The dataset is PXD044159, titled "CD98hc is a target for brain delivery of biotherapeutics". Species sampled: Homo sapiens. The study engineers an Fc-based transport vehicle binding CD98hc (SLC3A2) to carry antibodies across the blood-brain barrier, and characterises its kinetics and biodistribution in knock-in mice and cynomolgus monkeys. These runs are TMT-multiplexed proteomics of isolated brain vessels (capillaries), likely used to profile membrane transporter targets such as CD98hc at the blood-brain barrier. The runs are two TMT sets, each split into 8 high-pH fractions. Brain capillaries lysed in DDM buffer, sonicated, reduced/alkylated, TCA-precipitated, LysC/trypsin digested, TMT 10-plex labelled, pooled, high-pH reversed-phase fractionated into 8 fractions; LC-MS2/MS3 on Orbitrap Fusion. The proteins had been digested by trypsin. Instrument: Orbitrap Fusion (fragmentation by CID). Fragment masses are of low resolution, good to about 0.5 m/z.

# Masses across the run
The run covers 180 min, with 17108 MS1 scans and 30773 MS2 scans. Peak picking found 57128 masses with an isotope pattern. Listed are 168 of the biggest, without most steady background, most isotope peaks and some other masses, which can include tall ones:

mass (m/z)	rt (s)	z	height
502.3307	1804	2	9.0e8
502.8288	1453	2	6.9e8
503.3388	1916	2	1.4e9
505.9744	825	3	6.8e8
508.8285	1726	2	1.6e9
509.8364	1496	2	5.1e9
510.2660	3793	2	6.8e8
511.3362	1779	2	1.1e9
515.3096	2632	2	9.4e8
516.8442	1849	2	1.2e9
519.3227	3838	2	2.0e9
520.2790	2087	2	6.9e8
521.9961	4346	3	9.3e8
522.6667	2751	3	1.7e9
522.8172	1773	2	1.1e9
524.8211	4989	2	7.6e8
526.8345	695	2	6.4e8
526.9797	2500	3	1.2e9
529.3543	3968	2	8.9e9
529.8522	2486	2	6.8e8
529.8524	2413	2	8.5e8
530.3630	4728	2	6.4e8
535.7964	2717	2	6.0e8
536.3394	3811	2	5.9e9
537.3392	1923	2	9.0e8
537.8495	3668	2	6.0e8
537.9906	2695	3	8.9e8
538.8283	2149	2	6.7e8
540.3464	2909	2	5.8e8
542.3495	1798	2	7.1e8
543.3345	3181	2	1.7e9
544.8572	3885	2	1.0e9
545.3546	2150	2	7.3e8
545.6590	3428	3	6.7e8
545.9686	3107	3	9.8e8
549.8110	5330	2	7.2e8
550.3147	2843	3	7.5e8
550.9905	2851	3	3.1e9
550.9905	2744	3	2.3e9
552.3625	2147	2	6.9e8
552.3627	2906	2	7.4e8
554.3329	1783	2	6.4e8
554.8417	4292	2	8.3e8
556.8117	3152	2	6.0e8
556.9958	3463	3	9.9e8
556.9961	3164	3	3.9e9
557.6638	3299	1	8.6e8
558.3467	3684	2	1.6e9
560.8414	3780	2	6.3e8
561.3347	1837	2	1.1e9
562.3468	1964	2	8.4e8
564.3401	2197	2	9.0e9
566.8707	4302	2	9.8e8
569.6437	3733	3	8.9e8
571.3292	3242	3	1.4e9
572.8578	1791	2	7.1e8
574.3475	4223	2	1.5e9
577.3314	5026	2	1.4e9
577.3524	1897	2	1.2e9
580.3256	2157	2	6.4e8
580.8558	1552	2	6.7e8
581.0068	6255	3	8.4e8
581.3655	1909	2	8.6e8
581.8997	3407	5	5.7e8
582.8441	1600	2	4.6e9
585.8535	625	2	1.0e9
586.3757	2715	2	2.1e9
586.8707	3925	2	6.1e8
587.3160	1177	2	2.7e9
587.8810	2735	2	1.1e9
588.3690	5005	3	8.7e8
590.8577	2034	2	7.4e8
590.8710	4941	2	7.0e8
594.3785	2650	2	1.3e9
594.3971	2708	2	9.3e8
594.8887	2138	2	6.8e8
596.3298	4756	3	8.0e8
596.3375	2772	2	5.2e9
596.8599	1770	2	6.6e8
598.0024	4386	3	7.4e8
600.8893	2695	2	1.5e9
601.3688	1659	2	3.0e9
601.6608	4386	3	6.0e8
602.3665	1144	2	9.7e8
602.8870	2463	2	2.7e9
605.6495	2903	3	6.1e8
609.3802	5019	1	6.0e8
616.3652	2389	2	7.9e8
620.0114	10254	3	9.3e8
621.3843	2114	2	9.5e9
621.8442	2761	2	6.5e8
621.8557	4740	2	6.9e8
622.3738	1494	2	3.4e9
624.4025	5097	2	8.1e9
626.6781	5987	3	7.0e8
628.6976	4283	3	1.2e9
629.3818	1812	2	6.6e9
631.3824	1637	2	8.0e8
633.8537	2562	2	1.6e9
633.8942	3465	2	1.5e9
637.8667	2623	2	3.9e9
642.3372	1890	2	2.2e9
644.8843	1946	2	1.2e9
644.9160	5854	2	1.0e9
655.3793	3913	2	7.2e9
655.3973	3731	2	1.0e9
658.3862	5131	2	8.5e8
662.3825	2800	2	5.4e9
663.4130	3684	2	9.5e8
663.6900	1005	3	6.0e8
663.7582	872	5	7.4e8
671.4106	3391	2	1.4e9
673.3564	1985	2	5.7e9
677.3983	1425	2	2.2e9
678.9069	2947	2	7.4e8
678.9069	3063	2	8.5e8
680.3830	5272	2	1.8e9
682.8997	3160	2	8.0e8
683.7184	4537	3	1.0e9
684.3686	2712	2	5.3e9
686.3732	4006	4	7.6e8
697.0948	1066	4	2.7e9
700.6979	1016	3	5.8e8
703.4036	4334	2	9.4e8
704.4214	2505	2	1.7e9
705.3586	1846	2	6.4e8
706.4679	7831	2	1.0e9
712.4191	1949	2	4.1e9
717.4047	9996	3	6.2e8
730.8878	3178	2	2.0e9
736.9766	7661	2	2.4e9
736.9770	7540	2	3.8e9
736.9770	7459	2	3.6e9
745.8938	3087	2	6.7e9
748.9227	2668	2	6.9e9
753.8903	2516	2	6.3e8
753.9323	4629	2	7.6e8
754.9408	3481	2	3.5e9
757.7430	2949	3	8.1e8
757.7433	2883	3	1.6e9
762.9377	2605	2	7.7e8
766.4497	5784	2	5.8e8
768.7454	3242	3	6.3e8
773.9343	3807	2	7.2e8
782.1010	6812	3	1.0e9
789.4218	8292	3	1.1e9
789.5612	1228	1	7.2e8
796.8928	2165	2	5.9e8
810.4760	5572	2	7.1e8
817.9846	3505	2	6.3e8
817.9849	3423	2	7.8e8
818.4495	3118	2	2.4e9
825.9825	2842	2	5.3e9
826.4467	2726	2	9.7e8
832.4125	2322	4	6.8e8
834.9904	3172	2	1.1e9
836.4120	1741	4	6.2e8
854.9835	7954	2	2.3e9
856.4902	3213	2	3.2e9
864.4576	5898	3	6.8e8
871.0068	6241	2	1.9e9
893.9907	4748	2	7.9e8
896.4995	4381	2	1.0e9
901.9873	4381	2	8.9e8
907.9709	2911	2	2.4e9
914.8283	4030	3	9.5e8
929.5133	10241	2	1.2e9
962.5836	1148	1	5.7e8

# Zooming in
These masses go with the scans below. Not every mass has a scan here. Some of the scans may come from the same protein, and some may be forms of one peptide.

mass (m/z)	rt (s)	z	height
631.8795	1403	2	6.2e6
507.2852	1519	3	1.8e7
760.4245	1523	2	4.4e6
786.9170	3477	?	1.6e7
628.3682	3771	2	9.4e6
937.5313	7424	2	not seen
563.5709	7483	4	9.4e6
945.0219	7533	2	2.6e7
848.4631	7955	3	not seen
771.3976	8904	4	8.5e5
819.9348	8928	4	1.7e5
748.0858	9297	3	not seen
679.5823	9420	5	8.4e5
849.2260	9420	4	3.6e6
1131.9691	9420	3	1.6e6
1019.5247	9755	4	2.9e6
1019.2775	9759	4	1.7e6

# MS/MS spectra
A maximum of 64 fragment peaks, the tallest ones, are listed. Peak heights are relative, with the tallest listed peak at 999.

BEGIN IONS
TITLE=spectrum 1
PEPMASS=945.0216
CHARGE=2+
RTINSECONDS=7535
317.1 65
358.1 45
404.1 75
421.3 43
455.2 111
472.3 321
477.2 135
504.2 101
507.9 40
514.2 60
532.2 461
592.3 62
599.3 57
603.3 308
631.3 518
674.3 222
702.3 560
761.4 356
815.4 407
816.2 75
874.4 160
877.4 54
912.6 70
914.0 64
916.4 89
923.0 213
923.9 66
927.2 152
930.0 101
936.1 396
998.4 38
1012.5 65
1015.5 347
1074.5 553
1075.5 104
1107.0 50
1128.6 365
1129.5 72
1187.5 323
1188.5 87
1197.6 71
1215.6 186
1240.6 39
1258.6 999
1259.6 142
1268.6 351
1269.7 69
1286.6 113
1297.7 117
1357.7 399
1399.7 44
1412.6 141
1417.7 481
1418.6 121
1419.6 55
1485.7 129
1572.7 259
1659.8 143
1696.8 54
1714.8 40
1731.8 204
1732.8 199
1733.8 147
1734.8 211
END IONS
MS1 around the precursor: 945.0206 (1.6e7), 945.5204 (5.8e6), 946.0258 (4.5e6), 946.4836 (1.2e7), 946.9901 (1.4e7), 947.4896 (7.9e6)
First choice: (tmt)-SSQVAIEALSAMPTVR (confidence 99%)
Protein: Antigen peptide transporter 1 (TAP1, Q03518)
Fragment annotation: y12+ (1258.6); b5+ (702.3); y10+ (1074.5); b4+ (631.3); b12+ (1417.7); b3+ (532.2); b6+ (815.4); y13+ (1357.7); precursor-H2O++ (936.1); b9+ (1128.6); y7+ (761.4); b11-H2O+ (1268.6); b8+ (1015.5); y11+ (1187.5); y4+ (472.3); y5+ (603.3); y15+ (1572.7); y6+ (674.3); b10+ (1215.6); y8+ (874.4); y12+ iso1 (1259.6); y14+ (1485.7); b12+ iso1 (1418.6); b11+ (1286.6); y4-NH3+ (455.2); y10+ iso1 (1075.5); a3+ (504.2); a7+ (916.4); y11+ iso1 (1188.5); b2+ (404.1); b6+ iso1 (816.2); b9+ iso1 (1129.5); b10-H2O+ (1197.6); b1+ (317.1); b3-H2O+ (514.2); b15-H2O+ (1696.8); y3-NH3+ (358.1); b12-H2O+ (1399.7); b15+ (1714.8); y12-H2O+ (1240.6); b8-NH3+ (998.4)

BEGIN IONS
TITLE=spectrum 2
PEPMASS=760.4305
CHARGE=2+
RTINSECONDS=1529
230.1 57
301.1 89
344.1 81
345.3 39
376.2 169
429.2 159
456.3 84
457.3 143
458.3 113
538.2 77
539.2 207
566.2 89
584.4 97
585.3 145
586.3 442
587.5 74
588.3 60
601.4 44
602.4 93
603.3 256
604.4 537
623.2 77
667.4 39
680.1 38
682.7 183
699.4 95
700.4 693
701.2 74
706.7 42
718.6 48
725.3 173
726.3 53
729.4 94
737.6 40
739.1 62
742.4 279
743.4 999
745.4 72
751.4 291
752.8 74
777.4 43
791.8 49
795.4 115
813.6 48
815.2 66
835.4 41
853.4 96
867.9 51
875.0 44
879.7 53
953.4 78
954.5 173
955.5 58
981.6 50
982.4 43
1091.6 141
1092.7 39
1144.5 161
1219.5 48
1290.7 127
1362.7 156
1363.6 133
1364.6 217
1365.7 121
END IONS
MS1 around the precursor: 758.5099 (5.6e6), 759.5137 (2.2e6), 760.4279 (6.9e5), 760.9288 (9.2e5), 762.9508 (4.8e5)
First choice: (tmt)-AQHTQWYK(tmt) (confidence 90%)
Protein: Rab11 family-interacting protein 5 (RAB11FIP5, Q9BXF6)
Fragment annotation: precursor-H2O++ (751.4); y2+ (539.2); y5+ (954.5); y3+ (725.3); y1+ (376.2); b7+ (1144.5); b2+ (429.2); y6+ (1091.6); b5+ (795.4); y4+ (853.4); b1+ (301.1); b3+ (566.2); a6+ (953.4); a3+ (538.2); y5+ iso1 (955.5); y3+ iso1 (726.3); y7+ (1219.5); b5-H2O+ (777.4); y4-H2O+ (835.4); b4+ (667.4); y6+ iso1 (1092.7)

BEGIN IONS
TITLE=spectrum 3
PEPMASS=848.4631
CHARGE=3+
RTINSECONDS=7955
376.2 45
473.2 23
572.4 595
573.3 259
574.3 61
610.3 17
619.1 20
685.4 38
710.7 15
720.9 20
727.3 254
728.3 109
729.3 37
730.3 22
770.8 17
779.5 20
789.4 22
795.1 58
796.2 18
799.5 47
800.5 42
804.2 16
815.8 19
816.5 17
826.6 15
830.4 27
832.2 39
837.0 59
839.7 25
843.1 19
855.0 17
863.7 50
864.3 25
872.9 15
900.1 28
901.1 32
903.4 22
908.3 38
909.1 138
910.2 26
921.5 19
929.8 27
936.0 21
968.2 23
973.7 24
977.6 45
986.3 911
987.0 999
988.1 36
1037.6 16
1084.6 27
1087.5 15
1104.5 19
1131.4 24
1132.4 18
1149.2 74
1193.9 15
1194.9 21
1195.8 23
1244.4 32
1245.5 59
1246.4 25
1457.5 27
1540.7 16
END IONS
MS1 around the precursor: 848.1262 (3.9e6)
First choice: (tmt)-ANPSQPPSDLGYTWNIPVK(tmt) selected as M+1 (confidence 65%) or (tmt)-ANPSQPPSDLGYTWN(deam)IPVK(tmt) (confidence 10%) or (tmt)-AN(deam)PSQPPSDLGYTWNIPVK(tmt) (confidence 10%)
The 1 Da shift has two readings: isotope or deamidation.
Protein: Glutamyl aminopeptidase (ENPEP, Q07075)
Fragment annotation for the first candidate: b16++ (986.3); y3+ (572.4); y3+ iso1 (573.3); b5+ (727.3); b5+ iso1 (728.3); y5+ (799.5); y1+ (376.2); y4+ (685.4); b7-H2O+ (903.4)

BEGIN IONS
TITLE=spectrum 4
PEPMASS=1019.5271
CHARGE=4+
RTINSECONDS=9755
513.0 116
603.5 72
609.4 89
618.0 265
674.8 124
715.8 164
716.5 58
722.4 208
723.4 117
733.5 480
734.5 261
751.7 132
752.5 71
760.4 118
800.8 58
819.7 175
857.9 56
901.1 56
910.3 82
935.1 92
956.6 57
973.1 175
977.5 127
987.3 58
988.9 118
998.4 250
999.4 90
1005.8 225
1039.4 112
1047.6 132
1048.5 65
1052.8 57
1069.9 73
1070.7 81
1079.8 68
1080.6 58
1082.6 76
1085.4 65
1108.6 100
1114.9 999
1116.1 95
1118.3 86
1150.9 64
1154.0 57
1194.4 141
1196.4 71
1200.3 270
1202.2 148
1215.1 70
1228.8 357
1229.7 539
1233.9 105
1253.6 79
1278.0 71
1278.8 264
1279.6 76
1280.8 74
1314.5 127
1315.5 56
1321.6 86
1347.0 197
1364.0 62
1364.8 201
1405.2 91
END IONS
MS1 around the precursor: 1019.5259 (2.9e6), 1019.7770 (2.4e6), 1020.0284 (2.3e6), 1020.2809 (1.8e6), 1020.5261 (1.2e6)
First choice: (tmt)-HELLPSVNDITAVGPAHFYATNDHYFSDPFLK(tmt) selected as M+1 (confidence 95%)
Protein: Serum paraoxonase/arylesterase 2 (PON2, Q15165)
Fragment annotation: b28+++ (1114.9); y4+ (733.5); y19++ (1228.8); y18++ (1200.3); b9++ (618.0); y4+ iso1 (734.5); b25+++ (998.4); b7+ (1005.8); b4+ (722.4); b23++ (1347.0); b5+ or y19+++ (819.7); y15++ or b26+++ (1047.6); b10++ (674.8); b4+ iso1 (723.4); b31+++ (1233.9); b3+ (609.4); y22+++ (910.3); y7+ (1082.6)

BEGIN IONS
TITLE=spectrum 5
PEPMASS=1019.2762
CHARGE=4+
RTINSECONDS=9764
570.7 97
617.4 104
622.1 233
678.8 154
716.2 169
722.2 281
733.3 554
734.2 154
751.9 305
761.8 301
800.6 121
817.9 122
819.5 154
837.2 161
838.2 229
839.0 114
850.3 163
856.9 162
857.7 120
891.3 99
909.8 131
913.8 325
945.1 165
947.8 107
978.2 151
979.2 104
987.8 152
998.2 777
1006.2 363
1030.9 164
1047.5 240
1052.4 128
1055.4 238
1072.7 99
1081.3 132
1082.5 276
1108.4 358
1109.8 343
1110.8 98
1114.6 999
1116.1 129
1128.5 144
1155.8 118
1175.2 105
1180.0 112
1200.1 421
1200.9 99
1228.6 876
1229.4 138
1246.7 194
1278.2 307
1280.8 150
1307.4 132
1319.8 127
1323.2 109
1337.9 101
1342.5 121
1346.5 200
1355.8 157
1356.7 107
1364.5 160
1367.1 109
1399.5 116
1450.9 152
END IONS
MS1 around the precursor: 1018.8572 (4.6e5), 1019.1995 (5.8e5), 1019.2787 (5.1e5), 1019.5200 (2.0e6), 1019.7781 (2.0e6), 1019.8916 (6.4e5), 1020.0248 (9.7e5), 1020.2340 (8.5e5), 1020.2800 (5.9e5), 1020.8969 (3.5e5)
First choice: (tmt)-HELLPSVNDITAVGPAHFYATNDHYFSDPFLK(tmt) (confidence 90%)
Protein: Serum paraoxonase/arylesterase 2 (PON2, Q15165)
Fragment annotation: b28+++ (1114.6); y19++ (1228.6); b25+++ (998.2); y4+ (733.3); y18++ (1200.1); y20++ (1278.2); b4+ (722.2); y7+ (1082.5); y15++ or b26+++ (1047.5); b23++ (1346.5); y12++ (856.9); y22++ or y9-H2O+ (1364.5); y4+ iso1 (734.2); b5+ (819.5); y16++ (1116.1)

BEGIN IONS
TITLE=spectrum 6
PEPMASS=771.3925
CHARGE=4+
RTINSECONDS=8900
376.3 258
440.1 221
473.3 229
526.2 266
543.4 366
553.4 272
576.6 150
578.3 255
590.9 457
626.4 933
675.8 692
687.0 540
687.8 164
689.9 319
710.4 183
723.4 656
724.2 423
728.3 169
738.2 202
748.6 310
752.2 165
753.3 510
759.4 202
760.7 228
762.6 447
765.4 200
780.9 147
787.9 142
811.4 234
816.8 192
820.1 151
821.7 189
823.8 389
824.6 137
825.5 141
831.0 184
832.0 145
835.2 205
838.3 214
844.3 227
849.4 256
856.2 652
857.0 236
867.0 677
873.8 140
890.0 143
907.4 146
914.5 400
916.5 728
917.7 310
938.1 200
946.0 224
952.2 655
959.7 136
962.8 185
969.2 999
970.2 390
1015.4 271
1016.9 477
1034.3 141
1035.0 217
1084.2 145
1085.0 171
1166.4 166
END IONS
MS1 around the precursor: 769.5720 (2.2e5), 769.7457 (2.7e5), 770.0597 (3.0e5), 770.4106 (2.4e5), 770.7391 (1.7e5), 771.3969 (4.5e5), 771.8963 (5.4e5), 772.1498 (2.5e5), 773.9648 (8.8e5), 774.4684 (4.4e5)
First choice: (tmt)-QGWTVLHEAVSTGDPEMVYTVLQHR (confidence 99%)
Protein: Ankyrin repeat domain-containing protein 13A (ANKRD13A, Q8IZ07)
Fragment annotation: b16++ (969.2); b9++ (626.4); y7+ (916.5); b10++ (675.8); y15++ (867.0); y17++ (952.2); b14++ (856.2); y11++ (687.0); y6+ (753.3); y18++ (1016.9); b8++ (590.9); b6+ (914.5); y14++ (823.8); y7+ iso1 (917.7); y4+ (553.4); y8+ (1015.4); b7++ (526.2); y3+ (440.1); b17++ (1035.0); y19++ (1085.0); b18++ (1084.2)

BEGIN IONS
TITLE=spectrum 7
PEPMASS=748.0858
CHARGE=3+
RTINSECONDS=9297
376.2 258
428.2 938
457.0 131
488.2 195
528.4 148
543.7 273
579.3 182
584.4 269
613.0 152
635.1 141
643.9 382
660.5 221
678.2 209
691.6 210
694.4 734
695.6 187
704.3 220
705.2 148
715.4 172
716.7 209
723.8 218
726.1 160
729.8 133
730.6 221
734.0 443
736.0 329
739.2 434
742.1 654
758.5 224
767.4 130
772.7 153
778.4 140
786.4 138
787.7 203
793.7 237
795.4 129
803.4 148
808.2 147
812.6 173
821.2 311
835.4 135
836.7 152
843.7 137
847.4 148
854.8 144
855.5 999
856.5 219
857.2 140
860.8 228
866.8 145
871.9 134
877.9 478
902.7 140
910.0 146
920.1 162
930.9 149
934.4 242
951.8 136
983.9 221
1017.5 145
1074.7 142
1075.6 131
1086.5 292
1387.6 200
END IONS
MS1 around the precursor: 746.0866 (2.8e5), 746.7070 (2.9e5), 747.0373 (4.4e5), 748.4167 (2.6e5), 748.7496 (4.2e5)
First choice: (tmt)-QELNQMLAETPPVWK(tmt) (confidence 90%)
Protein: Calcium uptake protein 3, mitochondrial (MICU3, Q86XE3)
Fragment annotation: y5+ (855.5); y5++ (428.2); b10++ (694.4); precursor-H2O+++ (742.1); b11-H2O++ (734.0); b9++ (643.9); b7+ (1086.5); y7++ or b7++ (543.7); y1+ (376.2); y4+ (758.5); y5+ iso1 (856.5); b10+ (1387.6); b8++ or y8++ (579.3)

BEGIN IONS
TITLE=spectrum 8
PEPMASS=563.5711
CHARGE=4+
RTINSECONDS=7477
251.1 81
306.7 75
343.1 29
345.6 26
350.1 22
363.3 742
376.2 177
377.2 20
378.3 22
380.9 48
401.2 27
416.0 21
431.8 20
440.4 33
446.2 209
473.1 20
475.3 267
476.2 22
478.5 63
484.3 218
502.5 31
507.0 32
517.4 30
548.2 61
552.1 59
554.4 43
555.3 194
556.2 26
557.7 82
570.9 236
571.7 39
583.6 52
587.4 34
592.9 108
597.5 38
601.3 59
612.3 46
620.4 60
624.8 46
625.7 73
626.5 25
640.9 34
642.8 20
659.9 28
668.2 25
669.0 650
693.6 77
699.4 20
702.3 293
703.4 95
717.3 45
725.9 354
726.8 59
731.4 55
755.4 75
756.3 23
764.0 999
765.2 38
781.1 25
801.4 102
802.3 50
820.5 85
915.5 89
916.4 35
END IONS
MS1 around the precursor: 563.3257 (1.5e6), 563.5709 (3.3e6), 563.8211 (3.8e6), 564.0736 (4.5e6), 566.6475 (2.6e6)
First choice: (tmt)-LPDFVNPVHYDLHVK(tmt) (confidence 99%)
Protein: Glutamyl aminopeptidase (ENPEP, Q07075)
Fragment annotation: b11++ (764.0); y4++ (363.3); y9++ (669.0); y10++ (725.9); b4+ (702.3); y2+ (475.3); y7++ (570.9); y10+++ (484.3); y9+++ (446.2); b3+ (555.3); y1+ (376.2); b13+++ (592.9); b5+ (801.4); b4+ iso1 (703.4); b6+ (915.5); b12++ (820.5); b5+ iso1 (802.3); y3+ (612.3); b9++ (624.8); b6+ iso1 (916.4); b1+ (343.1); b3+ iso1 (556.2); y2+ iso1 (476.2); y1+ iso1 (377.2)

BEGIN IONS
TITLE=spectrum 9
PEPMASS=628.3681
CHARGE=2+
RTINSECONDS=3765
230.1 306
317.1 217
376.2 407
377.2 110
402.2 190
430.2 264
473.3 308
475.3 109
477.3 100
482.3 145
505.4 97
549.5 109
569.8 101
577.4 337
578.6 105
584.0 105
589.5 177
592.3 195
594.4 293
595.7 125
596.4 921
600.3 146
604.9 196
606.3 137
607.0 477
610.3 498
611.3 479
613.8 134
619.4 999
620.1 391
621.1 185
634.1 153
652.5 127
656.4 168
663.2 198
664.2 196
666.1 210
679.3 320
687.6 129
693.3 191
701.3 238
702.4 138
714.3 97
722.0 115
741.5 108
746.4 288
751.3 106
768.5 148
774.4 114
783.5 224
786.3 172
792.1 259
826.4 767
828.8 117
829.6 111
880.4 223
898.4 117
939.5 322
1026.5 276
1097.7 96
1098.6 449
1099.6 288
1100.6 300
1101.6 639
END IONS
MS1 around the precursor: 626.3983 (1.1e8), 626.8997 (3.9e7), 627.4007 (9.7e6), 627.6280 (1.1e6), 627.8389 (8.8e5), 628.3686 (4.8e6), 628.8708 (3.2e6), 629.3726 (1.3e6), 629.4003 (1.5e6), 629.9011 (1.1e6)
First choice: (tmt)-SIFSSEK(tmt) (confidence 85%)
Protein: E3 SUMO-protein ligase RanBP2 (RANBP2, P49792)
Fragment annotation: precursor-H2O++ (619.4); y5+ (826.4); y1+ (376.2); b3+ (577.4); y6+ (939.5); y4+ (679.3); b2+ (430.2); b6+ (880.4); b1+ (317.1); y3+ (592.3); a2+ (402.2); y1+ iso1 (377.2); b5+ (751.3); y2+ (505.4)

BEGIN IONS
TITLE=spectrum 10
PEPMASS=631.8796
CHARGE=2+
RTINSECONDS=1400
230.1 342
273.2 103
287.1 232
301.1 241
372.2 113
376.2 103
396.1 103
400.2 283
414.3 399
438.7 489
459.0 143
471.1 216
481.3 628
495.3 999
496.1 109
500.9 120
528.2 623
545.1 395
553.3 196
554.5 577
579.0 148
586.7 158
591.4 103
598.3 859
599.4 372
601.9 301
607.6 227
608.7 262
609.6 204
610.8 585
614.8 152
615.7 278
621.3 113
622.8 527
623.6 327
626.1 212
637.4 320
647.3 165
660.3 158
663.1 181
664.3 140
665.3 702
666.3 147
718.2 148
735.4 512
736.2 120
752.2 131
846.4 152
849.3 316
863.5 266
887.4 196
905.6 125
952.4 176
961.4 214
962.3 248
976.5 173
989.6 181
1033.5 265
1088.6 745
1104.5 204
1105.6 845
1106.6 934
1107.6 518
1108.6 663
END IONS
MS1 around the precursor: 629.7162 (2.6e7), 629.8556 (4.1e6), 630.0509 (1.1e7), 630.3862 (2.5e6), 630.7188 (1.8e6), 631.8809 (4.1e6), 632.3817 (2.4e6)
First choice: (tmt)-GLQHPNIVR (confidence 99%)
Protein: Serine/threonine-protein kinase WNK1 (WNK1, Q9H4A3) (or a close relative)
Fragment annotation: b7++ (495.3); y5+ (598.3); b8+ (1088.6); b4+ (665.3); b3+ (528.2); precursor-H2O++ (622.8); y6+ (735.4); b6++ (438.7); y5+ iso1 (599.4); b2+ (400.2); y7+ (863.5); b1+ (287.1); b7+ (989.6); y8+ (976.5); b4-H2O+ (647.3); y7-NH3+ (846.4); b4+ iso1 (666.3); a2+ (372.2)

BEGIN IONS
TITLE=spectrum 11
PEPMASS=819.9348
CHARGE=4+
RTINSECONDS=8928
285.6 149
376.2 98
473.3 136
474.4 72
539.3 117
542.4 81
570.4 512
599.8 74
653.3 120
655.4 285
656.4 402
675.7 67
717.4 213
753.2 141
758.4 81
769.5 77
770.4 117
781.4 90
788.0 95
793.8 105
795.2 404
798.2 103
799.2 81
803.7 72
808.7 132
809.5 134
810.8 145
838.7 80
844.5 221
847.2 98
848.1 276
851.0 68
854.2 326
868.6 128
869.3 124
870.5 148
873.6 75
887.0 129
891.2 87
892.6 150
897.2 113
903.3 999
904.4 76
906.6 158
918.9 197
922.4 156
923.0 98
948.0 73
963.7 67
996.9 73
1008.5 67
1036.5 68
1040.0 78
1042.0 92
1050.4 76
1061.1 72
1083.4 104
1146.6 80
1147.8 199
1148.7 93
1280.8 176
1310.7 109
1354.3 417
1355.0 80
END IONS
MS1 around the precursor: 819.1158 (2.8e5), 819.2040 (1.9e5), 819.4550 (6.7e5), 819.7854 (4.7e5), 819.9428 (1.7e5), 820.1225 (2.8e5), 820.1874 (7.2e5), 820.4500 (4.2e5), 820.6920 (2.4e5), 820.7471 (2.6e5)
First choice: (tmt)-LMQQNPAGELEGFQAQGHPPSLFPPK(tmt) (confidence 99%)
Protein: Arginyl-tRNA--protein transferase 1 (ATE1, O95260)
Fragment annotation: y3+ (570.4); b23++ (1354.3); y16+++ or b10++ (656.4); b5+ (844.5); y4+ (717.4); y15++ (918.9); b22++ (1280.8); b15++ (922.4); y23+++ (892.6); y3++ (285.6); y12++ (753.2); y2+ (473.3); b14++ (887.0); y10++ (653.3); b18++ (1083.4); y1+ (376.2); y17++ (1040.0); b9++ (599.8)

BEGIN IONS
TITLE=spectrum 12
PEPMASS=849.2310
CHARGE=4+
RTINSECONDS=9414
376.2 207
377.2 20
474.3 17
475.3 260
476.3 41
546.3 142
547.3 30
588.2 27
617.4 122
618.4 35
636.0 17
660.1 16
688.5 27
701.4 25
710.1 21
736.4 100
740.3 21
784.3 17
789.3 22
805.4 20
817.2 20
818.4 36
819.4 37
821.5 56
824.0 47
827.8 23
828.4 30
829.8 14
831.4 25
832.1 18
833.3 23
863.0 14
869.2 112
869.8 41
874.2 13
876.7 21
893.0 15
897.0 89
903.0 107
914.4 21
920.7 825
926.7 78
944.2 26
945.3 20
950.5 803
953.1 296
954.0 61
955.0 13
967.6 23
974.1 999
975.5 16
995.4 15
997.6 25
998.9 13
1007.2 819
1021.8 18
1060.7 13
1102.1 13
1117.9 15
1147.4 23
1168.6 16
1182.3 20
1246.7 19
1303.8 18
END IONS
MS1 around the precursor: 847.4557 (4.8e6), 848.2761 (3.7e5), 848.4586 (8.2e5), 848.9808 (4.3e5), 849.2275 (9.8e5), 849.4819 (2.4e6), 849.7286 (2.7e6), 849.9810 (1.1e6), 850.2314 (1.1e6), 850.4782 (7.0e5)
First choice: (tmt)-SLQENIAYGLTQK(tmt)PTMEEITAAAVK(tmt) (confidence 90%)
Protein: Antigen peptide transporter 1 (TAP1, Q03518)
Fragment annotation: b13++ (953.1); y2+ (475.3); y1+ (376.2); y3+ (546.3); y4+ (617.4); y12-H2O++ (736.4); y2+ iso1 (476.3); y4+ iso1 (618.4); y3+ iso1 (547.3); y5+ (688.5); y6+ (789.3); b6+ (914.4); b17++ (1182.3); y1+ iso1 (377.2)

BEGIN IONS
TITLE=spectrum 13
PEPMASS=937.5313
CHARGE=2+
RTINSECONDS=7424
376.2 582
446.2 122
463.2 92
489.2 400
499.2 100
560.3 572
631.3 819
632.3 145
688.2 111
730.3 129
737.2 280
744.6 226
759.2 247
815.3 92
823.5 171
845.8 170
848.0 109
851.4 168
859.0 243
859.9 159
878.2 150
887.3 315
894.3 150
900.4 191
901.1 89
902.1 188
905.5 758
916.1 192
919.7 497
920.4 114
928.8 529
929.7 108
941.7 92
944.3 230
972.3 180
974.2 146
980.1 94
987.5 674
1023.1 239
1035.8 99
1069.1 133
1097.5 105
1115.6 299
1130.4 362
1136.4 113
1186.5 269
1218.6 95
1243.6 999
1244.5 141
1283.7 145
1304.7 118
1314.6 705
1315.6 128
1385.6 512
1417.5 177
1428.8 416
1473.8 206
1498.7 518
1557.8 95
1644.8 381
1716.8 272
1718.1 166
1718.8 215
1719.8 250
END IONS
First choice: (tmt)-SENAGAQGWLAALK(tmt) (confidence 99%)
Protein: Antigen peptide transporter 1 (TAP1, Q03518)
Fragment annotation: y10+ (1243.6); y4+ (631.3); y11+ or b11+ (1314.6); y7+ (987.5); y1+ (376.2); y3+ (560.3); precursor-H2O++ (928.8); b13+ (1498.7); b12+ (1385.6); y12+ (1428.8); y2+ (489.2); b9+ (1130.4); b7+ (887.3); y8+ (1115.6); y9+ (1186.5); b6+ (759.2); b8+ (944.3); y4+ iso1 (632.3); y10+ iso1 (1244.5); b2+ (446.2); b5+ (688.2); y13+ (1557.8)

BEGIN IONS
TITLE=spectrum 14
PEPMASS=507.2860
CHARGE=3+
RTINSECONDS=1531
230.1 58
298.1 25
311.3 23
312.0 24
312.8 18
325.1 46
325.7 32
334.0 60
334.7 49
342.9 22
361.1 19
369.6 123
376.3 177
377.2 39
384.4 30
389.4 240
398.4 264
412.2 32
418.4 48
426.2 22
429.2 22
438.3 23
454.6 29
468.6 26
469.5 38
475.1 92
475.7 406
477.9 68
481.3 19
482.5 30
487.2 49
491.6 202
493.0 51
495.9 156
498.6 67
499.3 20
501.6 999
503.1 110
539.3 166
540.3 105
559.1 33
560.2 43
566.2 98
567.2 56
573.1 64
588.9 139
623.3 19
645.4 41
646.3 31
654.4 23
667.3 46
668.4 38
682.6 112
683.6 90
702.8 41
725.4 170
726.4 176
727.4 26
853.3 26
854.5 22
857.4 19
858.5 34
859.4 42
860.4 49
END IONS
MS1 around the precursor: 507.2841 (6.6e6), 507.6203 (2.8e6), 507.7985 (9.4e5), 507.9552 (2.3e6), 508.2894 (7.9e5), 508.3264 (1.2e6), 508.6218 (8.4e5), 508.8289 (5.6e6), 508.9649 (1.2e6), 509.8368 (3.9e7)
The same neutral mass as scan 2, in a different charge state and at about the same time. The peaks in common include that scan's b2+, b3+, b4+, y1+, y2+ and y3+.
First choice: (tmt)-AQHTQWYK(tmt) (confidence 99%)
Protein: Rab11 family-interacting protein 5 (RAB11FIP5, Q9BXF6)
Fragment annotation: precursor-H2O+++ (501.6); b5++ (398.4); b5-H2O++ (389.4); b6++ (491.6); y1+ (376.3); y3+ (725.4); y2+ (539.3); b3+ (566.2); y5++ (477.9); b4+ (667.3); y1+ iso1 (377.2); b2+ (429.2)

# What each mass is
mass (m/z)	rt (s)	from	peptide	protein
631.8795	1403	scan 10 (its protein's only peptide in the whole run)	(tmt)-GLQHPNIVR	WNK1 (or a close relative) (rests on one peptide)
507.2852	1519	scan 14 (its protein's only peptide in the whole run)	(tmt)-AQHTQWYK(tmt)	RAB11FIP5 (rests on one peptide)
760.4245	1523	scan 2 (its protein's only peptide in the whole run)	(tmt)-AQHTQWYK(tmt)	RAB11FIP5 (rests on one peptide)
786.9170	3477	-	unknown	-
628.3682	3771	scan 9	(tmt)-SIFSSEK(tmt)	RANBP2
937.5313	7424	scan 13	(tmt)-SENAGAQGWLAALK(tmt)	TAP1
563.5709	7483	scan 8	(tmt)-LPDFVNPVHYDLHVK(tmt)	ENPEP
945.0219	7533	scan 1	(tmt)-SSQVAIEALSAMPTVR	TAP1
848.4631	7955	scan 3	(tmt)-ANPSQPPSDLGYTWNIPVK(tmt) selected as M+1 (uncertain)	ENPEP
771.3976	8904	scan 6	(tmt)-QGWTVLHEAVSTGDPEMVYTVLQHR	ANKRD13A
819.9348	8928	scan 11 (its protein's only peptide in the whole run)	(tmt)-LMQQNPAGELEGFQAQGHPPSLFPPK(tmt)	ATE1 (rests on one peptide)
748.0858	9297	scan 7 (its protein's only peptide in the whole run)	(tmt)-QELNQMLAETPPVWK(tmt)	MICU3 (rests on one peptide)
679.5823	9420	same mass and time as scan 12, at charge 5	(tmt)-SLQENIAYGLTQK(tmt)PTMEEITAAAVK(tmt)	TAP1
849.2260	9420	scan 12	(tmt)-SLQENIAYGLTQK(tmt)PTMEEITAAAVK(tmt)	TAP1
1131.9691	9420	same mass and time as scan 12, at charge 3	(tmt)-SLQENIAYGLTQK(tmt)PTMEEITAAAVK(tmt)	TAP1
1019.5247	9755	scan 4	(tmt)-HELLPSVNDITAVGPAHFYATNDHYFSDPFLK(tmt) selected as M+1	PON2
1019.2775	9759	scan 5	(tmt)-HELLPSVNDITAVGPAHFYATNDHYFSDPFLK(tmt)	PON2

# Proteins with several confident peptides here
- Scans 1, 12 and 13: 3 peptides of Antigen peptide transporter 1 (TAP1, Q03518). These scans cover residues 84-97, 363-378 and 594-618 of its 748 residues.
- Scans 3 and 8: 2 peptides of Glutamyl aminopeptidase (ENPEP, Q07075). These scans cover residues 93-107 and 566-584 of its 957 residues.